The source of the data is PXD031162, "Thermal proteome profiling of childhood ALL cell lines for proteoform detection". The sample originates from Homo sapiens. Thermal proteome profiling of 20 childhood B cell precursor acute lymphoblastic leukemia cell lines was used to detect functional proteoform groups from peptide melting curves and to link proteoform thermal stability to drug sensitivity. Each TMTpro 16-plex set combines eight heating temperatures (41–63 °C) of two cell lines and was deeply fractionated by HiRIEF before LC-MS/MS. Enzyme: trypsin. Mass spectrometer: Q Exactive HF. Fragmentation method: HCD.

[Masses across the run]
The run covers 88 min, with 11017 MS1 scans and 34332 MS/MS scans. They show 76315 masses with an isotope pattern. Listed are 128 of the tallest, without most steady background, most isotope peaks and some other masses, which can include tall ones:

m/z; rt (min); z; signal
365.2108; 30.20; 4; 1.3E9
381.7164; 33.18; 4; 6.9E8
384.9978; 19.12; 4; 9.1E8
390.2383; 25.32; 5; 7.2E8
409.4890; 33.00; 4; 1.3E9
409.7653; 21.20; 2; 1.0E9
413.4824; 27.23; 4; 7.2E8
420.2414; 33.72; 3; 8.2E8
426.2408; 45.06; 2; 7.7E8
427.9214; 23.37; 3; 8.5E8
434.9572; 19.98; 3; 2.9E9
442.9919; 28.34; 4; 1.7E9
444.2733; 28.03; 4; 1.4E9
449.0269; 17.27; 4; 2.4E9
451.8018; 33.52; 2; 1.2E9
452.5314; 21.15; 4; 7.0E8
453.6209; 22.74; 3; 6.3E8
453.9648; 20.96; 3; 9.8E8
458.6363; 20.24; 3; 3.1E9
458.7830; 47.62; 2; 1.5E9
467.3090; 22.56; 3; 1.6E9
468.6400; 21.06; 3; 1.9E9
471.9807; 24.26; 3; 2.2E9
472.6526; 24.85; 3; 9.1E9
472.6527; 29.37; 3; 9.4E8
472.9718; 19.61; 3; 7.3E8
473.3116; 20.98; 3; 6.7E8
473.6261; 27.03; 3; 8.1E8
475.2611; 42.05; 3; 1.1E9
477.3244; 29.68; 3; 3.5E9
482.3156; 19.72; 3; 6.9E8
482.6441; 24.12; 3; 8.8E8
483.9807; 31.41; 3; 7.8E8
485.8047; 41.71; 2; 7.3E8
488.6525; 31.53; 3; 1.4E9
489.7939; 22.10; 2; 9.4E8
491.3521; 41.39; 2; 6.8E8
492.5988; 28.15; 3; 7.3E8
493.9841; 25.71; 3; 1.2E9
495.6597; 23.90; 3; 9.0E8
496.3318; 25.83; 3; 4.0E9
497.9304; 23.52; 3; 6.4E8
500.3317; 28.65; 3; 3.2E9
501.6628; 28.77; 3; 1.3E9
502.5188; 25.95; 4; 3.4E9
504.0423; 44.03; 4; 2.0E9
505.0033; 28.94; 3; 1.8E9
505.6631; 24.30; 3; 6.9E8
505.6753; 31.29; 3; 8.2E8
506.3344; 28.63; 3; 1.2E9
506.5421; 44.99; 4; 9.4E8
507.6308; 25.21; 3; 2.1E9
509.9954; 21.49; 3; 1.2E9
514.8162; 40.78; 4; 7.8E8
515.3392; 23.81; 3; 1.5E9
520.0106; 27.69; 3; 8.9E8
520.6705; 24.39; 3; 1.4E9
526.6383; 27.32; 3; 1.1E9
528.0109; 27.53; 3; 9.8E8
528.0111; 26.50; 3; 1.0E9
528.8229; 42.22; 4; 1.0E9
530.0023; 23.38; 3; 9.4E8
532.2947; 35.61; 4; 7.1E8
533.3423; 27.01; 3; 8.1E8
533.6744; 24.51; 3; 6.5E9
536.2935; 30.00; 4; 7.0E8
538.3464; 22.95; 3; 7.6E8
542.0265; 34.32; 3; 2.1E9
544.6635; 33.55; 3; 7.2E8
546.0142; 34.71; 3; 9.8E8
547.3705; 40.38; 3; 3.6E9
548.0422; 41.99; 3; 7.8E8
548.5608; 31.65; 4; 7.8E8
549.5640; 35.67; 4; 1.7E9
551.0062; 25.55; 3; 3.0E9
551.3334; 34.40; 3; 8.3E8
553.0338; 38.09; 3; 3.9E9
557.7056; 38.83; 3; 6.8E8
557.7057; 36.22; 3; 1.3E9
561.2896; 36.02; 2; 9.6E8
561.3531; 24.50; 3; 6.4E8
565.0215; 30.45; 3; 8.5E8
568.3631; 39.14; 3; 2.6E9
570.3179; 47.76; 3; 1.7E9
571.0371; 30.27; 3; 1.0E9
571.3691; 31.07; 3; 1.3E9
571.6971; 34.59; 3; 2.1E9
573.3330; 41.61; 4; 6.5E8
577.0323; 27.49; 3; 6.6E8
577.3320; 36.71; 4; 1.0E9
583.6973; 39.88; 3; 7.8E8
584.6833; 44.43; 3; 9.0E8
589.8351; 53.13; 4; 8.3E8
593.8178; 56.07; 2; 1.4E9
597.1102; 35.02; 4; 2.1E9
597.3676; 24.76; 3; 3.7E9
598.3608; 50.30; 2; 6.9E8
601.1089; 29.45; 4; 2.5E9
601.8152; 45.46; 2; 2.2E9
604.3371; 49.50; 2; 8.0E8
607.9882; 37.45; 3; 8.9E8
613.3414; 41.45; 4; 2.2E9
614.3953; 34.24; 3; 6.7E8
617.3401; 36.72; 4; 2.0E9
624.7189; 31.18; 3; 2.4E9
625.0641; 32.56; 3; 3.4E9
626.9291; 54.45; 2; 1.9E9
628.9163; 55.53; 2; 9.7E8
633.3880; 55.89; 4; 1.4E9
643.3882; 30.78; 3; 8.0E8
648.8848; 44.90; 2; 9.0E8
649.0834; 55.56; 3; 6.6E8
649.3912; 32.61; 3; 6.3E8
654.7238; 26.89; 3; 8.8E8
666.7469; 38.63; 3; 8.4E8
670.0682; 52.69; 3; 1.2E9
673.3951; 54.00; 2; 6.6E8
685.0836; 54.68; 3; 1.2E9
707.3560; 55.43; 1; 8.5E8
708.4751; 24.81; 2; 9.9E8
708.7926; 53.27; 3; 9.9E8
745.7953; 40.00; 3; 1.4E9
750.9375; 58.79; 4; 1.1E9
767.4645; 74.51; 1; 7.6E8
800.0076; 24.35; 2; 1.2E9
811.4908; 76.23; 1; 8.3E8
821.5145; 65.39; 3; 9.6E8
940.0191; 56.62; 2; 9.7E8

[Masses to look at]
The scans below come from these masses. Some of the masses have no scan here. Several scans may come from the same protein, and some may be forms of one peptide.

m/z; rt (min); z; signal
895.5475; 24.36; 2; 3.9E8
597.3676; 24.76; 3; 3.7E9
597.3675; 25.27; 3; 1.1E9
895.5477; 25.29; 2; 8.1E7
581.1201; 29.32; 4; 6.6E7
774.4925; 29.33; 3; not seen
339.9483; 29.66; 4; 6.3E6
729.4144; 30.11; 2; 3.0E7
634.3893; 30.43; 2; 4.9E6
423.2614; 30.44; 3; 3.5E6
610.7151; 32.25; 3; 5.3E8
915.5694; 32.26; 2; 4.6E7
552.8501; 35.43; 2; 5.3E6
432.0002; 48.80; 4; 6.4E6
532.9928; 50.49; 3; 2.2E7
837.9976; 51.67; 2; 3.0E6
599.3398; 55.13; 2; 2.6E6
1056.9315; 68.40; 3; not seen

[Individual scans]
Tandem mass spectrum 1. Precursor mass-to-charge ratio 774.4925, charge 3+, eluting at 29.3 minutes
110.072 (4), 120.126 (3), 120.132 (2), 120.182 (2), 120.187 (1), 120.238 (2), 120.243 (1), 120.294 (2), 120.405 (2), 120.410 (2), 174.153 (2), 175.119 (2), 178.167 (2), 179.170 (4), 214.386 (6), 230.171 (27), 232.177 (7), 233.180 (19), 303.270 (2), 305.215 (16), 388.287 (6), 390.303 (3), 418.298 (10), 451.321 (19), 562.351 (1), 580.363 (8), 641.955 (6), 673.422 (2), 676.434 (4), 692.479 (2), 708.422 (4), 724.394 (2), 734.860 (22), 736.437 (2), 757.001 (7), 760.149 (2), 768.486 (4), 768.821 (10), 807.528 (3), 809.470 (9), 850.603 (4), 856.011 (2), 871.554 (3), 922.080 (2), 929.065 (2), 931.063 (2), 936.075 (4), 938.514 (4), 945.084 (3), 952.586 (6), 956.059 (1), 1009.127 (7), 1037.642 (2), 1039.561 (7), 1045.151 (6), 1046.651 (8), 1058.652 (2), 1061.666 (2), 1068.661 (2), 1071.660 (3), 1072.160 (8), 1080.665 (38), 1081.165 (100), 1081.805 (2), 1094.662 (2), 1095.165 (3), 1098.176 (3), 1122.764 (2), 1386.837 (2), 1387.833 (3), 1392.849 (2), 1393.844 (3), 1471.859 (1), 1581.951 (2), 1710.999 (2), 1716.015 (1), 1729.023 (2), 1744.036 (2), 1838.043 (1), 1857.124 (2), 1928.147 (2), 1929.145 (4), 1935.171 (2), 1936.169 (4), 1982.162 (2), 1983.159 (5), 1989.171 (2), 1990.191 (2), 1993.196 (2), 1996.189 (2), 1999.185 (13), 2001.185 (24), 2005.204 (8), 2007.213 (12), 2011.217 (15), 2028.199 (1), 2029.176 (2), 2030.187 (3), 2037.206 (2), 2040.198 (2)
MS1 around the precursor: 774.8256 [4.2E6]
Assignments:
  451.321 y1
  580.363 y2
  708.422 y3
  809.470 y4
  938.514 y5
  1039.561 y6
  1471.859 y7
  736.437 y7^2+
  952.586 y8^2+
  418.298 b1
  850.603 b2
  641.955 b3^2+
  692.479 b4^2+
  757.001 b5^2+
  807.528 b6^2+
  871.554 b7^2+
  936.075 b8^2+
  562.351 y2-18
  390.303 a1
  768.486 precursor-18^3+
  768.821 precursor-17^3+
  305.215 cleaved tag
First choice: (tmtpro)-LK(tmtpro)K(tmtpro)TETQEK(tmtpro), 99%

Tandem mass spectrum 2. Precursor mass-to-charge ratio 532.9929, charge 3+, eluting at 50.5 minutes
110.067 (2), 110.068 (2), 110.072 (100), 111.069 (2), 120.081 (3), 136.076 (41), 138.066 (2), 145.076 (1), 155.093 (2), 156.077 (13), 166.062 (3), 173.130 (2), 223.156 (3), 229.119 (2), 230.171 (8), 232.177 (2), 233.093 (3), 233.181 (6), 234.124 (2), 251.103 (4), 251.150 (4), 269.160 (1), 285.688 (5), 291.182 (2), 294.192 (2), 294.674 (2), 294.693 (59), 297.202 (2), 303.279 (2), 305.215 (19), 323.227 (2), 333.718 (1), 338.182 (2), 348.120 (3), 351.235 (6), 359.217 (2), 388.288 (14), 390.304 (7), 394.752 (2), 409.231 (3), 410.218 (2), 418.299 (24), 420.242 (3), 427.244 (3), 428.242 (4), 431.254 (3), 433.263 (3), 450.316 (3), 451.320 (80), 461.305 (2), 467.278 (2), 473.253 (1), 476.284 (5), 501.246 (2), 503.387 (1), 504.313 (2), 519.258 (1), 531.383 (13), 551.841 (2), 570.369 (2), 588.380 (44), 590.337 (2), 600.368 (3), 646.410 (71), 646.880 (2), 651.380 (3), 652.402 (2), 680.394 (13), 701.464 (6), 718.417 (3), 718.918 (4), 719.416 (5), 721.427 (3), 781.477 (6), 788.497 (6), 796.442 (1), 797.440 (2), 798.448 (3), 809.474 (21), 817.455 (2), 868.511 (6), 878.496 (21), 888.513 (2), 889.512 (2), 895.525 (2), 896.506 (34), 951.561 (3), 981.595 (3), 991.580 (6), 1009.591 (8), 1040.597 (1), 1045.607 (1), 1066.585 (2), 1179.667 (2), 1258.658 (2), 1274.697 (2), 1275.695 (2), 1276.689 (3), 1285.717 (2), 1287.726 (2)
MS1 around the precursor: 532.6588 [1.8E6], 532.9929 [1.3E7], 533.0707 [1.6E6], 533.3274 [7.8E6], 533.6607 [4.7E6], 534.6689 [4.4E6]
Assignments:
  451.320 y1
  588.380 y2
  294.693 y2^2+
  701.464 y3
  351.235 y3^2+
  788.497 y4
  394.752 y4^2+
  951.561 y5
  476.284 y5^2+
  1066.585 y6
  1179.667 y7
  590.337 y7^2+
  418.299 b1
  531.383 b2
  646.410 b3
  809.474 b4
  896.506 b5
  1009.591 b6
  570.369 y2-18
  467.278 y5-18^2+
  878.496 b5-18
  991.580 b6-18
  390.304 a1
  503.387 a2
  781.477 a4
  868.511 a5
  981.595 a6
  223.156 internal-LH-28
  229.119 internal-LD
  233.093 internal-YS-18
  251.103 internal-YS
  251.150 internal-LH
  338.182 internal-SLH
  501.246 internal-YSLH
  110.072 imm H
  136.076 imm Y
  305.215 cleaved tag
First choice: (tmtpro)-LLDYSLHK(tmtpro), 99%

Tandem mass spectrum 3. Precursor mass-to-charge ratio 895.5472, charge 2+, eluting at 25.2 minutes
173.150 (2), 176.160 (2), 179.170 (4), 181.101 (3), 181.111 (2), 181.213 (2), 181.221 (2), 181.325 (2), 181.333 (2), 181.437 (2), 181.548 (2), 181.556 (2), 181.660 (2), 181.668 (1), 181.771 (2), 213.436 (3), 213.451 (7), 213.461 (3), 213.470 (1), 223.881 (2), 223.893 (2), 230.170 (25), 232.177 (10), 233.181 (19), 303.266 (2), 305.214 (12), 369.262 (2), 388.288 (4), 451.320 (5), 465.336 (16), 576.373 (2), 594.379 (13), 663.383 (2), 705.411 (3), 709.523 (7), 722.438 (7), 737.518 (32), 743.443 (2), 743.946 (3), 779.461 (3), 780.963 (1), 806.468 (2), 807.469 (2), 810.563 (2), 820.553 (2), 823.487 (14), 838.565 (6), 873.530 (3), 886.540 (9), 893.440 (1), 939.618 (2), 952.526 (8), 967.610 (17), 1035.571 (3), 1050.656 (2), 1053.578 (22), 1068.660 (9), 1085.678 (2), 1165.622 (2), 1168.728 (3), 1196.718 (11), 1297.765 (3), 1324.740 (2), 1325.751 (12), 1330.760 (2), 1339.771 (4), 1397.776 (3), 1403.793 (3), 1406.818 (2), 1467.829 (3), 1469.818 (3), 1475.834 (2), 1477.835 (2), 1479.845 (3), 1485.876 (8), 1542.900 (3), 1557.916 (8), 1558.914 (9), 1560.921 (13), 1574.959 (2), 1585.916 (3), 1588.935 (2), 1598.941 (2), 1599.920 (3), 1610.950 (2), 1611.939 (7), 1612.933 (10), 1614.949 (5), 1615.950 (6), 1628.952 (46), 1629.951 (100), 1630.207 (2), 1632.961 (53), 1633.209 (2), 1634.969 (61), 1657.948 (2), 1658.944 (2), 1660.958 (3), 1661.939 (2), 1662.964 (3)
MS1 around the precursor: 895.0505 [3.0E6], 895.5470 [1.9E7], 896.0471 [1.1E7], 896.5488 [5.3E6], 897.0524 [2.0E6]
Assignments:
  451.320 y1
  594.379 y2
  722.438 y3
  823.487 y4
  952.526 y5
  1053.578 y6
  737.518 b1
  838.565 b2
  967.610 b3
  1068.660 b4
  1196.718 b5
  1339.771 b6
  576.373 y2-18
  705.411 y3-17
  1035.571 y6-18
  820.553 b2-18
  1050.656 b4-18
  709.523 a1
  939.618 a3
  1168.728 a5
  886.540 precursor-18^2+
  305.214 cleaved tag
First choice: (tmtpro)-K(tmtpro)TETQE(me)K(tmtpro), 90%

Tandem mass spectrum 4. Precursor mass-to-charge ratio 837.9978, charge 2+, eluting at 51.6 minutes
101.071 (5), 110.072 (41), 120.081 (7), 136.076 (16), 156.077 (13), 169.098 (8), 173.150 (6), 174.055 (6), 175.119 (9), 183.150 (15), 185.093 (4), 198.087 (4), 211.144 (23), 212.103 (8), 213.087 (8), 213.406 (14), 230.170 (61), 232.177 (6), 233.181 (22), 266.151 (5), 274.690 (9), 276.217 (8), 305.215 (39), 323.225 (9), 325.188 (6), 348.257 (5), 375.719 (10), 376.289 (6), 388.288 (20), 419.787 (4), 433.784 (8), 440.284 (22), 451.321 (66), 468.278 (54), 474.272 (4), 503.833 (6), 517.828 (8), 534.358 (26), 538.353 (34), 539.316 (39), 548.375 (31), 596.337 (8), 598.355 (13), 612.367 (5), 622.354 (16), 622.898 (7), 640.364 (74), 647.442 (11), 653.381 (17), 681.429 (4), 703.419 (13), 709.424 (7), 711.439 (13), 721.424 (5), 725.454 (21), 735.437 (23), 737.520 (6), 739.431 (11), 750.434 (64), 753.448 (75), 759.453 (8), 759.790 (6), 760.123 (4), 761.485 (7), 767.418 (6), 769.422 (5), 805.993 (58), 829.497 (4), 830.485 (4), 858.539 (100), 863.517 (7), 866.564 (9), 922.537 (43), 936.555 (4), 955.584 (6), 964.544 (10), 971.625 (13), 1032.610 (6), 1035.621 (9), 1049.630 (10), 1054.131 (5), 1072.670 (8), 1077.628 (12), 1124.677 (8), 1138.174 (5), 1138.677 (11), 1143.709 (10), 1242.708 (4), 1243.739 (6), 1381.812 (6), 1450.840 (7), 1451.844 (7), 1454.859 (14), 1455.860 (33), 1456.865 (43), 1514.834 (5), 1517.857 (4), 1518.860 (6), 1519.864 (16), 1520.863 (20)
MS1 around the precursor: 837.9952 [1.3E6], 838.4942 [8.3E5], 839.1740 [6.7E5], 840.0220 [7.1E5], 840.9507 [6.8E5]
Assignments:
  451.321 y1
  598.355 y2
  711.439 y3
  922.537 y5
  1035.621 y6
  468.278 b1
  539.316 b2
  640.364 b3
  753.448 b4
  964.544 b6
  1077.628 b7
  534.358 y2-64
  647.442 y3-64
  761.485 y4-64
  858.539 y5-64
  971.625 y6-64
  1072.670 y7-64
  1143.709 y8-64
  622.354 b3-18
  735.437 b4-18
  440.284 a1
  612.367 a3
  725.454 a4
  936.555 a6
  1049.630 a7
  805.993 precursor-64^2+
  325.188 internal-LPN
  136.076 imm Y
  305.215 cleaved tag
First choice: (tmtpro)-YATLPNIM(ox)K(tmtpro), 90%

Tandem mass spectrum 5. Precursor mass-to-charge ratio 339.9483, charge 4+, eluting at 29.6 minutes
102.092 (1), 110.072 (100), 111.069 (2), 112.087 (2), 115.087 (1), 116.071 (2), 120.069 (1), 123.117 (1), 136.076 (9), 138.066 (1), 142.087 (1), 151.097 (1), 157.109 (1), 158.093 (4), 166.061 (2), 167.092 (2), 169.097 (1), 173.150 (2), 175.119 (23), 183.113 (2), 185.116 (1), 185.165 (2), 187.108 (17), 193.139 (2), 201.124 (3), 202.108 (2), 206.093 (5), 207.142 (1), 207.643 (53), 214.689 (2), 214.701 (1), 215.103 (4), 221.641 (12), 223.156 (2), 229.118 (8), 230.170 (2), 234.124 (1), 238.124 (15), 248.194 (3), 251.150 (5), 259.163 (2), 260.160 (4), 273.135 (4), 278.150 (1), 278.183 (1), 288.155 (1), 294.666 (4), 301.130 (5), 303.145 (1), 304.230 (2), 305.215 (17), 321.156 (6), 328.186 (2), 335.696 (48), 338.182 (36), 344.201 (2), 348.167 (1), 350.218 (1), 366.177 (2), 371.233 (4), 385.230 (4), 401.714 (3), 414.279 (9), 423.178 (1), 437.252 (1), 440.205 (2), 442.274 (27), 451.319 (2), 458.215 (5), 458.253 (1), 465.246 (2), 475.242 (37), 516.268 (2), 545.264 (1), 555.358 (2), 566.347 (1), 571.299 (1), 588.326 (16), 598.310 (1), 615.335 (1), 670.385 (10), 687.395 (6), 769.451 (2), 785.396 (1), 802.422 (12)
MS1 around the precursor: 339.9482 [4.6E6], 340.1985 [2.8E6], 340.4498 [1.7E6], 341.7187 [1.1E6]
Assignments:
  175.119 y1
  338.182 y2
  475.242 y3
  238.124 y3^2+
  588.326 y4
  294.666 y4^2+
  687.395 y5
  344.201 y5^2+
  802.422 y6
  401.714 y6^2+
  458.253 y7^2+
  442.274 b1
  221.641 b1^2+
  555.358 b2
  278.183 b2^2+
  670.385 b3
  335.696 b3^2+
  769.451 b4
  385.230 b4^2+
  157.109 y1-18
  158.093 y1-17
  321.156 y2-17
  458.215 y3-17
  571.299 y4-17
  785.396 y6-17
  414.279 a1
  187.108 internal-DV-28
  201.124 internal-ID-28
  215.103 internal-DV
  223.156 internal-IH-28
  229.118 internal-ID
  251.150 internal-IH
  273.135 internal-HY-28
  301.130 internal-HY
  328.186 internal-IDV
  350.218 internal-VIH
  465.246 internal-DVIH
  110.072 imm H
  112.087 imm R-17
  136.076 imm Y
  305.215 cleaved tag
First choice: (tmtpro)-HIDVIHYR, 99%

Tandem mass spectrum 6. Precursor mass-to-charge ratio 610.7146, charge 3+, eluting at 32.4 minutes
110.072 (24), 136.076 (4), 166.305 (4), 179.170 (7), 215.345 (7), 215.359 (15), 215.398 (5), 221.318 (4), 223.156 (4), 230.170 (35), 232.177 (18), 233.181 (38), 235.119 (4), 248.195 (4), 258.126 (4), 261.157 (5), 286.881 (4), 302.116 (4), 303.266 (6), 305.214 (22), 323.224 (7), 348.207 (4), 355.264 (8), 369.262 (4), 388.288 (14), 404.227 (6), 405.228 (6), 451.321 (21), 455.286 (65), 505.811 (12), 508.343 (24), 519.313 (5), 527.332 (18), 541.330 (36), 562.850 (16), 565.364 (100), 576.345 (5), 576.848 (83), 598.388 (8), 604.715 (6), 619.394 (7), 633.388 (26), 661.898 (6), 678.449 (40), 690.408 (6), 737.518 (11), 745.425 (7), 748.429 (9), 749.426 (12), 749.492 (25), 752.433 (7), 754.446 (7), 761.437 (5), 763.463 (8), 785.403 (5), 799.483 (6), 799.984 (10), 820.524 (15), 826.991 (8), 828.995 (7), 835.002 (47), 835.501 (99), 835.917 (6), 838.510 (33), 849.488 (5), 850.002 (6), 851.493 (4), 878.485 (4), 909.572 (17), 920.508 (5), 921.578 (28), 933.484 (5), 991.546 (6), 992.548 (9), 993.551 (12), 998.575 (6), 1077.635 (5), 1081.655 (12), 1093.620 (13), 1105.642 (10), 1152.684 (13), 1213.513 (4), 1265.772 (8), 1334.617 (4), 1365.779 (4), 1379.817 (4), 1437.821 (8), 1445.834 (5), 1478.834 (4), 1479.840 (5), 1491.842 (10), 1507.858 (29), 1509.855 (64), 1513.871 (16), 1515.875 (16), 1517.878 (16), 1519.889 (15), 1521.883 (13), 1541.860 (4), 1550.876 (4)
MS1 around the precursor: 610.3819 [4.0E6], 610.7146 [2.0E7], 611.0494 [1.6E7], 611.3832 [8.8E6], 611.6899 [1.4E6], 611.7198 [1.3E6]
Assignments:
  451.321 y1
  508.343 y2
  565.364 y3
  678.449 y4
  749.492 y5
  820.524 y6
  921.578 y7
  1093.620 y9
  737.518 b1
  369.262 b1^2+
  909.572 b3
  455.286 b3^2+
  505.811 b4^2+
  1081.655 b5
  541.330 b5^2+
  1152.684 b6
  576.848 b6^2+
  1265.772 b7
  633.388 b7^2+
  661.898 b8^2+
  1379.817 b9
  690.408 b9^2+
  604.715 precursor-18^3+
  305.214 cleaved tag
First choice: (tmtpro)-K(tmtpro)GDTAALGGK(tmtpro), 99%

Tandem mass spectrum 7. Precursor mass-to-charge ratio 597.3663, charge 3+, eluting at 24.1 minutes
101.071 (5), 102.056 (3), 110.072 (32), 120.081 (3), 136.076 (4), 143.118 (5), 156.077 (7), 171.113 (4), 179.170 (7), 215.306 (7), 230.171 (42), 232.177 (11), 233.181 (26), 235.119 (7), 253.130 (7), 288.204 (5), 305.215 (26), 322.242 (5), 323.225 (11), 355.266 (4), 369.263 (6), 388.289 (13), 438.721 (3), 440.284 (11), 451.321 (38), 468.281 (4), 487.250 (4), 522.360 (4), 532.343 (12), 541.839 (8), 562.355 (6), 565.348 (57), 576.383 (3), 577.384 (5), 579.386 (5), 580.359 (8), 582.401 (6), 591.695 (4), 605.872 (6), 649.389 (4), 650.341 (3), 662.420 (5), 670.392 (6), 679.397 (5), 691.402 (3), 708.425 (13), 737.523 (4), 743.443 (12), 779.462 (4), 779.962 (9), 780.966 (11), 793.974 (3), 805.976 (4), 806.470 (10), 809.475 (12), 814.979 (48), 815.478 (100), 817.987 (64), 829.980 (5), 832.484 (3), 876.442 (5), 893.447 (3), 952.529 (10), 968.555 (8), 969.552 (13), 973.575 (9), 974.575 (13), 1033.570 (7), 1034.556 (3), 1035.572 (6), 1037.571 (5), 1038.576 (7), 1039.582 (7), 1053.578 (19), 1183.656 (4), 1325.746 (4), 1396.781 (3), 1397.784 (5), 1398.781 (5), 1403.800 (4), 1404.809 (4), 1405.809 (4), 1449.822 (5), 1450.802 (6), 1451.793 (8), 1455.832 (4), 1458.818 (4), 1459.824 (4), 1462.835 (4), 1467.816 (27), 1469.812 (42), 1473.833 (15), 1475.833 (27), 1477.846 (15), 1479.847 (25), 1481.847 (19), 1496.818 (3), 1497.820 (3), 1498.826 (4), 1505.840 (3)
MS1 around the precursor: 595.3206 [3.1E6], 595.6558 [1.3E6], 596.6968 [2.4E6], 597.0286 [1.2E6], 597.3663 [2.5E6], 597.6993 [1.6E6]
Assignments:
  451.321 y1
  580.359 y2
  708.425 y3
  809.475 y4
  952.529 y5
  1053.578 y6
  737.523 b1
  369.263 b1^2+
  541.839 b4^2+
  605.872 b5^2+
  670.392 b6^2+
  562.355 y2-18
  691.402 y3-17
  1035.572 y6-18
  591.695 precursor-17^3+
  101.071 imm Q
  102.056 imm E
  305.215 cleaved tag
First choice: (tmtpro)-K(tmtpro)TE(me)TQEK(tmtpro), 40%; else other, 60%

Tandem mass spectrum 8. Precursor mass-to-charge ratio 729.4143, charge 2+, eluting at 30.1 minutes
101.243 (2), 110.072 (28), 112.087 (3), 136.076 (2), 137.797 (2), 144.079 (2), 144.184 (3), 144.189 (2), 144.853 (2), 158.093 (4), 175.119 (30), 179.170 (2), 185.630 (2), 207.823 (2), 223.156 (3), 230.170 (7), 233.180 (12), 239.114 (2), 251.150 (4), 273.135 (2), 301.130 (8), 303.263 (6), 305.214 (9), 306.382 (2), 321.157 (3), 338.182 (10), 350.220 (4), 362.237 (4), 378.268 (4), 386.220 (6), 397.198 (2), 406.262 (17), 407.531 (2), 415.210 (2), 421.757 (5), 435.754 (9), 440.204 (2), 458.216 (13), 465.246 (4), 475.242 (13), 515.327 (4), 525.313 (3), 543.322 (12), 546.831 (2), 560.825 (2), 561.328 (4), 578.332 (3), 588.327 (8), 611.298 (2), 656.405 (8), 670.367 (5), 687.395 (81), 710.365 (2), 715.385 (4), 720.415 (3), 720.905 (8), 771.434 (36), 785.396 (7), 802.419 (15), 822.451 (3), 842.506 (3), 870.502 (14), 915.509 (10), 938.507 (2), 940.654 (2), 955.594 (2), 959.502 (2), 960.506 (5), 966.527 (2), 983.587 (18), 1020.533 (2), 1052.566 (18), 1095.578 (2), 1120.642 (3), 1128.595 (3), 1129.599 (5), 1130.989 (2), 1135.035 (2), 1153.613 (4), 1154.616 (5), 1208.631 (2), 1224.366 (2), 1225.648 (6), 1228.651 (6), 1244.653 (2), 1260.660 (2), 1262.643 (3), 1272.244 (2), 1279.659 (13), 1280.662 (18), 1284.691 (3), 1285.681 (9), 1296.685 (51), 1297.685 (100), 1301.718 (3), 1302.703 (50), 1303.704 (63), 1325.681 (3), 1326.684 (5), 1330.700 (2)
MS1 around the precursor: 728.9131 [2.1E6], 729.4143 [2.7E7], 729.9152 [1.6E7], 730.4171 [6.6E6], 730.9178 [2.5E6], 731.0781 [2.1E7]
Compared with scan 5, the neutral mass is about 101.05 Da heavier. The peaks in common include that scan's y1, y2, y3, y4, y5 and y6. Shifted by that mass, divided by the ion's charge: scan 5's b1 to 543.322 (b2 here), b2 to 656.405 (b3 here), b3 to 771.434 (b4 here), b3^2+ to 386.220 (b4^2+ here), b4 to 870.502 (b5 here).
Assignments:
  175.119 y1
  338.182 y2
  475.242 y3
  588.327 y4
  687.395 y5
  802.419 y6
  915.509 y7
  1052.566 y8
  406.262 b1
  543.322 b2
  656.405 b3
  771.434 b4
  386.220 b4^2+
  870.502 b5
  435.754 b5^2+
  983.587 b6
  1120.642 b7
  560.825 b7^2+
  158.093 y1-17
  321.157 y2-17
  458.216 y3-17
  670.367 y5-17
  785.396 y6-17
  525.313 b2-18
  378.268 a1
  515.327 a2
  842.506 a5
  955.594 a6
  720.415 precursor-18^2+
  720.905 precursor-17^2+
  223.156 internal-HI-28
  251.150 internal-HI
  273.135 internal-HY-28
  301.130 internal-HY
  350.220 internal-VIH
  465.246 internal-HIDV
  110.072 imm H
  112.087 imm R-17
  136.076 imm Y
  305.214 cleaved tag
First choice: (tmtpro)-THIDVIHYR, 99%

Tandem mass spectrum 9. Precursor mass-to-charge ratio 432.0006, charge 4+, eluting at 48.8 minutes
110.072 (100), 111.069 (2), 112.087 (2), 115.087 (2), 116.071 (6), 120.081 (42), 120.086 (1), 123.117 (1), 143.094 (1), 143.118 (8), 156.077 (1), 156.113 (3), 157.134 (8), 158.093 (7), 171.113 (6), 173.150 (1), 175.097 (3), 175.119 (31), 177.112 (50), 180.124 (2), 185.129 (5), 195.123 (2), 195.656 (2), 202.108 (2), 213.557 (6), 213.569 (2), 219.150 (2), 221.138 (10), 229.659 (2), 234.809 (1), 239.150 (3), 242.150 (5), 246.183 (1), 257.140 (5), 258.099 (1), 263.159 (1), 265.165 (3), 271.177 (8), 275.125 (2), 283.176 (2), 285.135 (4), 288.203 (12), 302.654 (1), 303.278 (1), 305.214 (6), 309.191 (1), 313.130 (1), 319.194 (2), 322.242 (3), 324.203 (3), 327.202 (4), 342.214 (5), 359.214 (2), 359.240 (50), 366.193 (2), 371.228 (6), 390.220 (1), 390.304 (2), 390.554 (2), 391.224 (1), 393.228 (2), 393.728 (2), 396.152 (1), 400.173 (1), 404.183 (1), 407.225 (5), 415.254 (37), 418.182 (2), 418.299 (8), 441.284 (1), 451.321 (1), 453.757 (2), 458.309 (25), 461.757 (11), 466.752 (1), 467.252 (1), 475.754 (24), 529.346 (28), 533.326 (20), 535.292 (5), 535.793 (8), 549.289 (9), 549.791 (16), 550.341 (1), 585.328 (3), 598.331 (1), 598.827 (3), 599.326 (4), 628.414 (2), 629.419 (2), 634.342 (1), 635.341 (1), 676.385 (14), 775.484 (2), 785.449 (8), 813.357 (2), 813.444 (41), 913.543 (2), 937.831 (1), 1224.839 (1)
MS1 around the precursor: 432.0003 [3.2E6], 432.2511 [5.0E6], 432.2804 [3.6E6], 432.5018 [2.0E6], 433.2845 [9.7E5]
Assignments:
  175.119 y1
  288.203 y2
  359.240 y3
  180.124 y3^2+
  458.309 y4
  229.659 y4^2+
  529.346 y5
  628.414 y6
  775.484 y7
  418.299 b1
  533.326 b2
  676.385 b3
  813.444 b4
  407.225 b4^2+
  475.754 b5^2+
  549.289 b6^2+
  598.827 b7^2+
  634.342 b8^2+
  158.093 y1-17
  271.177 y2-17
  342.214 y3-17
  441.284 y4-17
  466.752 b5-18^2+
  390.304 a1
  785.449 a4
  143.118 internal-VA-28
  157.134 internal-AL-28
  171.113 internal-VA
  185.129 internal-AL
  242.150 internal-AVA
  257.140 internal-HF-28
  275.125 internal-HH
  285.135 internal-HF
  396.152 internal-DE(me)H
  400.173 internal-E(me)HH-18
  418.182 internal-E(me)HH
  110.072 imm H
  112.087 imm R-17
  120.081 imm F
  305.214 cleaved tag
  599.326 b7^2+ isotope
First choice: (tmtpro)-IDE(me)HHFVAVALR, 90%

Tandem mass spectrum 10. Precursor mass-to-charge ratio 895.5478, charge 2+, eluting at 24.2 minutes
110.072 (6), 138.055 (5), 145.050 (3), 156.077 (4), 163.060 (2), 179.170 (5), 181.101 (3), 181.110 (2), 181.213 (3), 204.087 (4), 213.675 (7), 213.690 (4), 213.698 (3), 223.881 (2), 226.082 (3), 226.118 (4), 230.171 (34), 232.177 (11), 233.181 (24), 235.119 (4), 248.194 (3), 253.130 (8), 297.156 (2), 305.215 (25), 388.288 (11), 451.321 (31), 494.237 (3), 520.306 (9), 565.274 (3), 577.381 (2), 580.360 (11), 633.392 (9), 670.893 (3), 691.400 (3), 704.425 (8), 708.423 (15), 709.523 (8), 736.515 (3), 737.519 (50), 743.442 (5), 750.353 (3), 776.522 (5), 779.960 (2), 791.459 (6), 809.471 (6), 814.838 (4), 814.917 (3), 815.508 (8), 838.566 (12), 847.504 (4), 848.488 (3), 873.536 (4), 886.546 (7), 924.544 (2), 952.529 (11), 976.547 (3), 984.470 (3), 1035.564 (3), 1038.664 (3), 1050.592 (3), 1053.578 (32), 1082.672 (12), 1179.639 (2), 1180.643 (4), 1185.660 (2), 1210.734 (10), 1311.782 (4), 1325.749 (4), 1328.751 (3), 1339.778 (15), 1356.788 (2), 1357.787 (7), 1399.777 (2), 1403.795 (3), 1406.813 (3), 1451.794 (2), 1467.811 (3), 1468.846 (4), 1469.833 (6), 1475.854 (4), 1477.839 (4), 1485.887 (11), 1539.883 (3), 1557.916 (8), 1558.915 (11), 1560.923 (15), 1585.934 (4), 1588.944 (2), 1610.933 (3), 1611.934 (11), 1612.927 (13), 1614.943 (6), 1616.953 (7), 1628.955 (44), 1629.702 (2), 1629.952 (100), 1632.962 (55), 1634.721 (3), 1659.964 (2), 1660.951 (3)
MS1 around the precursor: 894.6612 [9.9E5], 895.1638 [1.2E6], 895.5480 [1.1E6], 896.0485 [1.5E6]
The same precursor as scan 3. A modification may sit on another residue here, which would move the fragments between the two sites. Recurring here: that scan's b1, b2, b6, y1, y5 and y6.
Assignments:
  451.321 y1
  580.360 y2
  708.423 y3
  809.471 y4
  952.529 y5
  1053.578 y6
  737.519 b1
  838.566 b2
  1082.672 b4
  1210.734 b5
  1339.778 b6
  691.400 y3-17
  791.459 y4-18
  1035.564 y6-18
  709.523 a1
  1311.782 a6
  886.546 precursor-18^2+
  305.215 cleaved tag
First choice: (tmtpro)-K(tmtpro)TE(me)TQEK(tmtpro), 90%

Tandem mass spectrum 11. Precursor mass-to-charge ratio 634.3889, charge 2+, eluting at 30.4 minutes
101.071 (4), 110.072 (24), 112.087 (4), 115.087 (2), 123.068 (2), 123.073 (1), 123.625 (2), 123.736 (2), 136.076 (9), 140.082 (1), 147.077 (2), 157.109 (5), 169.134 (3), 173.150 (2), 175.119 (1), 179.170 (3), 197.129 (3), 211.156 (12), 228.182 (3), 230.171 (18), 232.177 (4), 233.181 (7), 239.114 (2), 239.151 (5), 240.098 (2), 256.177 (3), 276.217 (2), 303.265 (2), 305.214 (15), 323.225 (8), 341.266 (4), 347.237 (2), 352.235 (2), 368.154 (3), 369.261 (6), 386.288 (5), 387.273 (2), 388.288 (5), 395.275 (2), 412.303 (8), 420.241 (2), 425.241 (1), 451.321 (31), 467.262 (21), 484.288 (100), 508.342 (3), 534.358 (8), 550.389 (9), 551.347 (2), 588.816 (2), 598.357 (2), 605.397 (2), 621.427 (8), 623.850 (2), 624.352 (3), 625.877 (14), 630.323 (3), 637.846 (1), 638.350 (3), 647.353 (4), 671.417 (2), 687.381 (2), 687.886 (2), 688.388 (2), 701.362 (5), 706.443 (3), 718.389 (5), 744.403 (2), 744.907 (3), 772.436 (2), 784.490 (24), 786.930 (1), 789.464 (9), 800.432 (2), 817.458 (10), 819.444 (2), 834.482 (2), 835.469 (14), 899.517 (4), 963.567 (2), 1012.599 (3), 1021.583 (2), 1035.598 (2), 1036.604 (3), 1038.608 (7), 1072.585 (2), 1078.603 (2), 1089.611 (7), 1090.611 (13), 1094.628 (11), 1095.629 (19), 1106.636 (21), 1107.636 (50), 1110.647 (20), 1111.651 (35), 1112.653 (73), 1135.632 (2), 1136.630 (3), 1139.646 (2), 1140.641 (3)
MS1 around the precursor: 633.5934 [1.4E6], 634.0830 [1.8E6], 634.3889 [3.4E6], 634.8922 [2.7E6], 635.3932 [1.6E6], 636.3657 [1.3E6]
Assignments:
  451.321 y1
  550.389 y2
  621.427 y3
  784.490 y4
  899.517 y5
  1012.599 y6
  256.177 b2
  369.261 b3
  484.288 b4
  647.353 b5
  718.389 b6
  817.458 b7
  239.151 b2-17
  352.235 b3-17
  467.262 b4-17
  630.323 b5-17
  701.362 b6-17
  800.432 b7-17
  228.182 a2
  341.266 a3
  789.464 a7
  625.877 precursor-17^2+
  112.087 imm R-17
  136.076 imm Y
  305.214 cleaved tag
First choice: RVIDYAVK(tmtpro), 99%

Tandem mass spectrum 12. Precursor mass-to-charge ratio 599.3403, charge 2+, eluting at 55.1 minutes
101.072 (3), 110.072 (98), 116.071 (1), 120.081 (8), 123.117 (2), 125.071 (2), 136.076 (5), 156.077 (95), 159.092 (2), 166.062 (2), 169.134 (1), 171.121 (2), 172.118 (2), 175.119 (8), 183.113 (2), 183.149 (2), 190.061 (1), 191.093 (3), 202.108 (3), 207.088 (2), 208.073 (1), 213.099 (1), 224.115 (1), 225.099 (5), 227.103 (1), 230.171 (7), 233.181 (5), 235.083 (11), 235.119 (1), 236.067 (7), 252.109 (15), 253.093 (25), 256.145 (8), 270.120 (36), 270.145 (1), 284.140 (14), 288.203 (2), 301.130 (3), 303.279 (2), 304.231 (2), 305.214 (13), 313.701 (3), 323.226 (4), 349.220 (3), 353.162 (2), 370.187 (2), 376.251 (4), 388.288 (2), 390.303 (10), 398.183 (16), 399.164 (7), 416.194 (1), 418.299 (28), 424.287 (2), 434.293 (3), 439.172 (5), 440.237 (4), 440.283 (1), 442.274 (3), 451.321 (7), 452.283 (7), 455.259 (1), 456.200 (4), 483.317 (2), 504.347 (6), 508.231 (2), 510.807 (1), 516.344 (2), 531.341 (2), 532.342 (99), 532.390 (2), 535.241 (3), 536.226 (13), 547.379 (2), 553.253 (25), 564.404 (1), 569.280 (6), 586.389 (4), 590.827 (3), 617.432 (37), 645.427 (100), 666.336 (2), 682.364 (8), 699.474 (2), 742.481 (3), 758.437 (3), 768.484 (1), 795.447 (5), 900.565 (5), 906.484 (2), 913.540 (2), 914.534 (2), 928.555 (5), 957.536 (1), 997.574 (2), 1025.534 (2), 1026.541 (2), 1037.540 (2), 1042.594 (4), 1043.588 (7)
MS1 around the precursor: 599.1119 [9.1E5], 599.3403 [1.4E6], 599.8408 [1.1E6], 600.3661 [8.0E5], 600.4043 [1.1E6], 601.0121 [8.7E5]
Assignments:
  156.077 y1
  270.120 y2
  456.200 y3
  553.253 y4
  666.336 y5
  418.299 b1
  532.342 b2
  645.427 b3
  742.481 b4
  928.555 b5
  1042.594 b6
  252.109 y2-18
  253.093 y2-17
  439.172 y3-17
  535.241 y4-18
  536.226 y4-17
  390.303 a1
  504.347 a2
  617.432 a3
  900.565 a5
  590.827 precursor-17^2+
  256.145 internal-PW-28
  284.140 internal-PW
  301.130 internal-WN
  398.183 internal-PWN
  110.072 imm H
  159.092 imm W
  305.214 cleaved tag
First choice: (tmtpro)-LNIPWNH, 99%

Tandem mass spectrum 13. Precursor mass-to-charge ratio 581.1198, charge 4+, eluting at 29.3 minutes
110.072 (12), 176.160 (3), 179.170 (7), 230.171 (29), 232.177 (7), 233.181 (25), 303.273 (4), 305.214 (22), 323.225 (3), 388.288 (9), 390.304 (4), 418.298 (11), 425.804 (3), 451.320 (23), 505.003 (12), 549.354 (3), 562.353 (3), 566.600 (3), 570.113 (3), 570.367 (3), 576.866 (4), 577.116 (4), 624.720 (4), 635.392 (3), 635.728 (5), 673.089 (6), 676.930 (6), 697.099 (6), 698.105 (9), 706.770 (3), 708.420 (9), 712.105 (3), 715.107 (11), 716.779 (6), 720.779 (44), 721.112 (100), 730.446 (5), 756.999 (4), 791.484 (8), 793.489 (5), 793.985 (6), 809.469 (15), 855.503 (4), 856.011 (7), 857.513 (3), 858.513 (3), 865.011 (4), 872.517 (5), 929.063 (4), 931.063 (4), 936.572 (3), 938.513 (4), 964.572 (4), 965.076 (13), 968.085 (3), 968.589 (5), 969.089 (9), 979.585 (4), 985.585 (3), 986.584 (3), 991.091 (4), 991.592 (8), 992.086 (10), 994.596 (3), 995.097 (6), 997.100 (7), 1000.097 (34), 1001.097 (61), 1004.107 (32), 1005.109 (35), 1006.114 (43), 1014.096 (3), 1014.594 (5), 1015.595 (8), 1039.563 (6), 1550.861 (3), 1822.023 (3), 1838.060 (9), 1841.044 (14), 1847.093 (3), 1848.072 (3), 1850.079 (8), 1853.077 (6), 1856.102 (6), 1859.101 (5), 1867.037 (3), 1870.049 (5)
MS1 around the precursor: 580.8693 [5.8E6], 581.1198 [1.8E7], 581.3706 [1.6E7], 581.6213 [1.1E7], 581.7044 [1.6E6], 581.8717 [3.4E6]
Same neutral mass as scan 1, at another charge and at about the same time. Recurring here: scan 1's b1, b5^2+, y1, y3, y4, y5 and y6.
Assignments:
  451.320 y1
  708.420 y3
  809.469 y4
  938.513 y5
  1039.563 y6
  635.392 y8^3+
  418.298 b1
  425.804 b2^2+
  756.999 b5^2+
  505.003 b5^3+
  562.353 y2-18
  390.304 a1
  576.866 precursor-17^4+
  305.214 cleaved tag
  577.116 precursor-17^4+ isotope
  635.728 y8^3+ isotope
First choice: (tmtpro)-LK(tmtpro)K(tmtpro)TETQEK(tmtpro), 90%

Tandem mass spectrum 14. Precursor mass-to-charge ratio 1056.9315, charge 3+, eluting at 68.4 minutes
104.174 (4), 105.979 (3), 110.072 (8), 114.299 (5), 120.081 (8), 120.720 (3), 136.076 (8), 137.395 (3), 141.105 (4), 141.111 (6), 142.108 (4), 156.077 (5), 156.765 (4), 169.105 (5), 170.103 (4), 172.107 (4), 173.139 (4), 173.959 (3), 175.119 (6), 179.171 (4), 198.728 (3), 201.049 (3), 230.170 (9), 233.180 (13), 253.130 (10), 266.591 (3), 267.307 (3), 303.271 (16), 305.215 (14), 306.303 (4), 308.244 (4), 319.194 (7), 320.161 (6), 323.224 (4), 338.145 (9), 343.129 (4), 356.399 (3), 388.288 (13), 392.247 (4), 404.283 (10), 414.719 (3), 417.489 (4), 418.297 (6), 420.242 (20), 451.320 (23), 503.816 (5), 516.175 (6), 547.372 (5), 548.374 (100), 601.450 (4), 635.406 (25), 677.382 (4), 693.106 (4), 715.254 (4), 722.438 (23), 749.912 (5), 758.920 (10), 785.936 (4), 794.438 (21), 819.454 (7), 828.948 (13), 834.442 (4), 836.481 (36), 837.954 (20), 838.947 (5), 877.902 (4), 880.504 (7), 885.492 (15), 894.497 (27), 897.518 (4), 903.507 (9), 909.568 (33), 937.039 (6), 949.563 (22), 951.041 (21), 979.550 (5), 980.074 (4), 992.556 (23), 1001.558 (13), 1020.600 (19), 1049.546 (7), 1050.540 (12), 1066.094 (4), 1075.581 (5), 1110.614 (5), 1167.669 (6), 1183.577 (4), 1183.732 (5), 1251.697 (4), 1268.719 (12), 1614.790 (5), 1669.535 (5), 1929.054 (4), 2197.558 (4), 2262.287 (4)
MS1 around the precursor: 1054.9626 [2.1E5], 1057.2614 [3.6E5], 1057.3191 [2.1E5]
Assignments:
  451.320 y1
  548.374 y2
  635.406 y3
  722.438 y4
  836.481 y5
  949.563 y6
  1020.600 y7
  1167.669 y8
  1268.719 y9
  420.242 b1
  909.568 b3
  503.816 b4^2+
  677.382 b7^2+
  758.920 b8^2+
  794.438 b9^2+
  837.954 b10^2+
  894.497 b11^2+
  951.041 b12^2+
  1001.558 b13^2+
  1110.614 b15^2+
  819.454 y5-17
  1251.697 y9-17
  749.912 b8-18^2+
  828.948 b10-18^2+
  885.492 b11-18^2+
  992.556 b13-18^2+
  1066.094 b14-18^2+
  392.247 a1
  320.161 internal-TFA
  120.081 imm F
  136.076 imm Y
  305.215 cleaved tag
First choice: (tmtpro)-DGK(tmtpro)PPYSYASLITFAINSSPK(tmtpro), 99%

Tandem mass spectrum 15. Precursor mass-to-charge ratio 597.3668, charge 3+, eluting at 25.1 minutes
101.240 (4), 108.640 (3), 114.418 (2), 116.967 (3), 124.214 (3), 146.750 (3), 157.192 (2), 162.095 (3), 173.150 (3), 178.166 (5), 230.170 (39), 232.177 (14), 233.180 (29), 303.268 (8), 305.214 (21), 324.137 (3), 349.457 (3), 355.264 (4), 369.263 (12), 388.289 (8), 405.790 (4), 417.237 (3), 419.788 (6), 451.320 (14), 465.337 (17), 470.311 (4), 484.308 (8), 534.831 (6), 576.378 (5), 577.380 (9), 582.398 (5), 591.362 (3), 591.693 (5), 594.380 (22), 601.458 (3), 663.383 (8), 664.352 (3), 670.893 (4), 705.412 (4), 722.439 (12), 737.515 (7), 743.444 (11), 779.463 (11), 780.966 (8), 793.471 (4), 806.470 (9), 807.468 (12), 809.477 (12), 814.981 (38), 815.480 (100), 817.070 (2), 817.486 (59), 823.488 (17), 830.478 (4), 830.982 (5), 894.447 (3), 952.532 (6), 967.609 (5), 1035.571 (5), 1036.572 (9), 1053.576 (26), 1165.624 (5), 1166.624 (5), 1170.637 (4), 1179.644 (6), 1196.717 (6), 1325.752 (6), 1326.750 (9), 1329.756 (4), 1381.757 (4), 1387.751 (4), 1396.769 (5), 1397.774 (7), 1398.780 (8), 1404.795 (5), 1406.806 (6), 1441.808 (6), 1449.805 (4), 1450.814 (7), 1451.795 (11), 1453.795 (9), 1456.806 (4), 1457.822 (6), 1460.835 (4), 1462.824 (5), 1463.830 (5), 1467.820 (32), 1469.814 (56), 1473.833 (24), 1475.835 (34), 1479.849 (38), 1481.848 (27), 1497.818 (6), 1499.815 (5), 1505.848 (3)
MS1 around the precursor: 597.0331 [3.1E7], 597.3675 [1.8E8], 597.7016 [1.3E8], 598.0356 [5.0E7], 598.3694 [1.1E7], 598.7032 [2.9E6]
The same neutral mass as scan 3, in a different charge state and at about the same time. Recurring here: scan 3's b3, b5, y1, y2, y3, y4, y5 and y6.
Assignments:
  451.320 y1
  594.380 y2
  722.439 y3
  823.488 y4
  952.532 y5
  1053.576 y6
  737.515 b1
  369.263 b1^2+
  419.788 b2^2+
  967.609 b3
  484.308 b3^2+
  534.831 b4^2+
  1196.717 b5
  705.412 y3-17
  1035.571 y6-18
  591.362 precursor-18^3+
  591.693 precursor-17^3+
  305.214 cleaved tag
First choice: (tmtpro)-K(tmtpro)TETQE(me)K(tmtpro), 90%

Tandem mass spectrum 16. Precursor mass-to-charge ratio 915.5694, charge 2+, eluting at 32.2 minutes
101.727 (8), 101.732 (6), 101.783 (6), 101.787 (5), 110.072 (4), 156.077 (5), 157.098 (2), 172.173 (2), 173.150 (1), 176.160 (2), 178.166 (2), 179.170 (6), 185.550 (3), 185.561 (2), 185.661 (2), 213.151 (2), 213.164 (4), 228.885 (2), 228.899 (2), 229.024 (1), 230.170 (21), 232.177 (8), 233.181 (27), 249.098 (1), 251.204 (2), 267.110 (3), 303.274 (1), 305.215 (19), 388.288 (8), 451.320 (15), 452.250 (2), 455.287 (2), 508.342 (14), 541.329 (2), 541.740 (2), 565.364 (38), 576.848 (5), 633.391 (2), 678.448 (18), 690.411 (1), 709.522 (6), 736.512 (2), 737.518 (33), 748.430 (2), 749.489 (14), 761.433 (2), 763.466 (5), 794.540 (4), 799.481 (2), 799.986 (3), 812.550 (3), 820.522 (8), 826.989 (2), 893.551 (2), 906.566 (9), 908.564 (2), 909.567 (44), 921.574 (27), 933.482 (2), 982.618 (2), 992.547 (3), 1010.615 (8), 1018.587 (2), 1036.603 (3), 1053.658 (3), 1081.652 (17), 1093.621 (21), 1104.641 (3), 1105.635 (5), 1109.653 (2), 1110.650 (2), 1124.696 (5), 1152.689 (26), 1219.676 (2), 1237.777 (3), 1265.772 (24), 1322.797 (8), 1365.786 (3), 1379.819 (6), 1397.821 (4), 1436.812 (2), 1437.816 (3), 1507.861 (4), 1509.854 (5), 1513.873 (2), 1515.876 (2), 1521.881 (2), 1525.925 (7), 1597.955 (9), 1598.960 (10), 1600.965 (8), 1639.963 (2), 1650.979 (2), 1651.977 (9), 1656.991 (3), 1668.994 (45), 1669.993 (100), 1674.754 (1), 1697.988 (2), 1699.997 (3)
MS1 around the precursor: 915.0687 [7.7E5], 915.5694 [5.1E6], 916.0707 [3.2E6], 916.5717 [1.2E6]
The same neutral mass as scan 6, at another charge and at about the same time. Shared peaks include scan 6's y1, y2, y3, y4, y5, y6, y7 and y9.
Assignments:
  451.320 y1
  508.342 y2
  565.364 y3
  678.448 y4
  749.489 y5
  820.522 y6
  921.574 y7
  1036.603 y8
  1093.621 y9
  737.518 b1
  794.540 b2
  909.567 b3
  1010.615 b4
  1081.652 b5
  541.329 b5^2+
  1152.689 b6
  576.848 b6^2+
  1265.772 b7
  633.391 b7^2+
  1322.797 b8
  1379.819 b9
  690.411 b9^2+
  1018.587 y8-18
  709.522 a1
  982.618 a4
  1053.658 a5
  1124.696 a6
  1237.777 a7
  906.566 precursor-18^2+
  305.215 cleaved tag
First choice: (tmtpro)-K(tmtpro)GDTAALGGK(tmtpro), 99%

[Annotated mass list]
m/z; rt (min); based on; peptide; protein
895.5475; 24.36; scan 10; (tmtpro)-K(tmtpro)TE(me)TQEK(tmtpro); TMSB4X (or a close relative)
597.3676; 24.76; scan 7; (tmtpro)-K(tmtpro)TE(me)TQEK(tmtpro) (only a guess); TMSB4X (or a close relative), if the peptide is right
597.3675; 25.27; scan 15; (tmtpro)-K(tmtpro)TETQE(me)K(tmtpro); TMSB4X (or a close relative)
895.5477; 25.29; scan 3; (tmtpro)-K(tmtpro)TETQE(me)K(tmtpro); TMSB4X (or a close relative)
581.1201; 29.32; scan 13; (tmtpro)-LK(tmtpro)K(tmtpro)TETQEK(tmtpro); TMSB4X (or a close relative)
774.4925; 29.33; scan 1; (tmtpro)-LK(tmtpro)K(tmtpro)TETQEK(tmtpro); TMSB4X (or a close relative)
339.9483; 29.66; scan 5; (tmtpro)-HIDVIHYR; MCM4
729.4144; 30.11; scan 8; (tmtpro)-THIDVIHYR; MCM4
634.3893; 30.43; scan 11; RVIDYAVK(tmtpro); ETFB
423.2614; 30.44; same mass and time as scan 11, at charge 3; RVIDYAVK(tmtpro); ETFB
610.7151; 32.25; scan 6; (tmtpro)-K(tmtpro)GDTAALGGK(tmtpro); CNPY3
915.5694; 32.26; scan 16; (tmtpro)-K(tmtpro)GDTAALGGK(tmtpro); CNPY3
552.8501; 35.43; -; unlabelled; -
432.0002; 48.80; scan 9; (tmtpro)-IDE(me)HHFVAVALR; AASDHPPT
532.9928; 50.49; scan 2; (tmtpro)-LLDYSLHK(tmtpro); CNPY3
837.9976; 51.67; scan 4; (tmtpro)-YATLPNIM(ox)K(tmtpro); ETFB
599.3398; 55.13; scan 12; (tmtpro)-LNIPWNH; AASDHPPT
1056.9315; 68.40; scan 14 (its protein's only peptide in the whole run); (tmtpro)-DGK(tmtpro)PPYSYASLITFAINSSPK(tmtpro); FOXJ3 (rests on one peptide)

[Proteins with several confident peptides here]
- Scans 1, 3, 10, 13 and 15: 2 peptides of Thymosin beta-4 (TMSB4X, P62328). These scans cover residues 18-26 of its 44 residues. Each could also come from a close relative. Scan 7 may belong here too.
- Scans 2, 6 and 16: 2 peptides of Protein canopy homolog 3 (CNPY3, Q9BT09). These scans cover residues 107-114 and 215-224 of its 278 residues.
- Scans 4 and 11: 2 peptides of Electron transfer flavoprotein subunit beta (ETFB, P38117). These scans cover residues 12-19 and 192-200 of its 255 residues.
- Scans 5 and 8: 2 peptides of DNA replication licensing factor MCM4 (MCM4, P33991). These scans cover residues 414-422 of its 863 residues.
- Scans 9 and 12: 2 peptides of L-aminoadipate-semialdehyde dehydrogenase-phosphopantetheinyl transferase (AASDHPPT, Q9NRN7). These scans cover residues 75-81 and 235-246 of its 309 residues.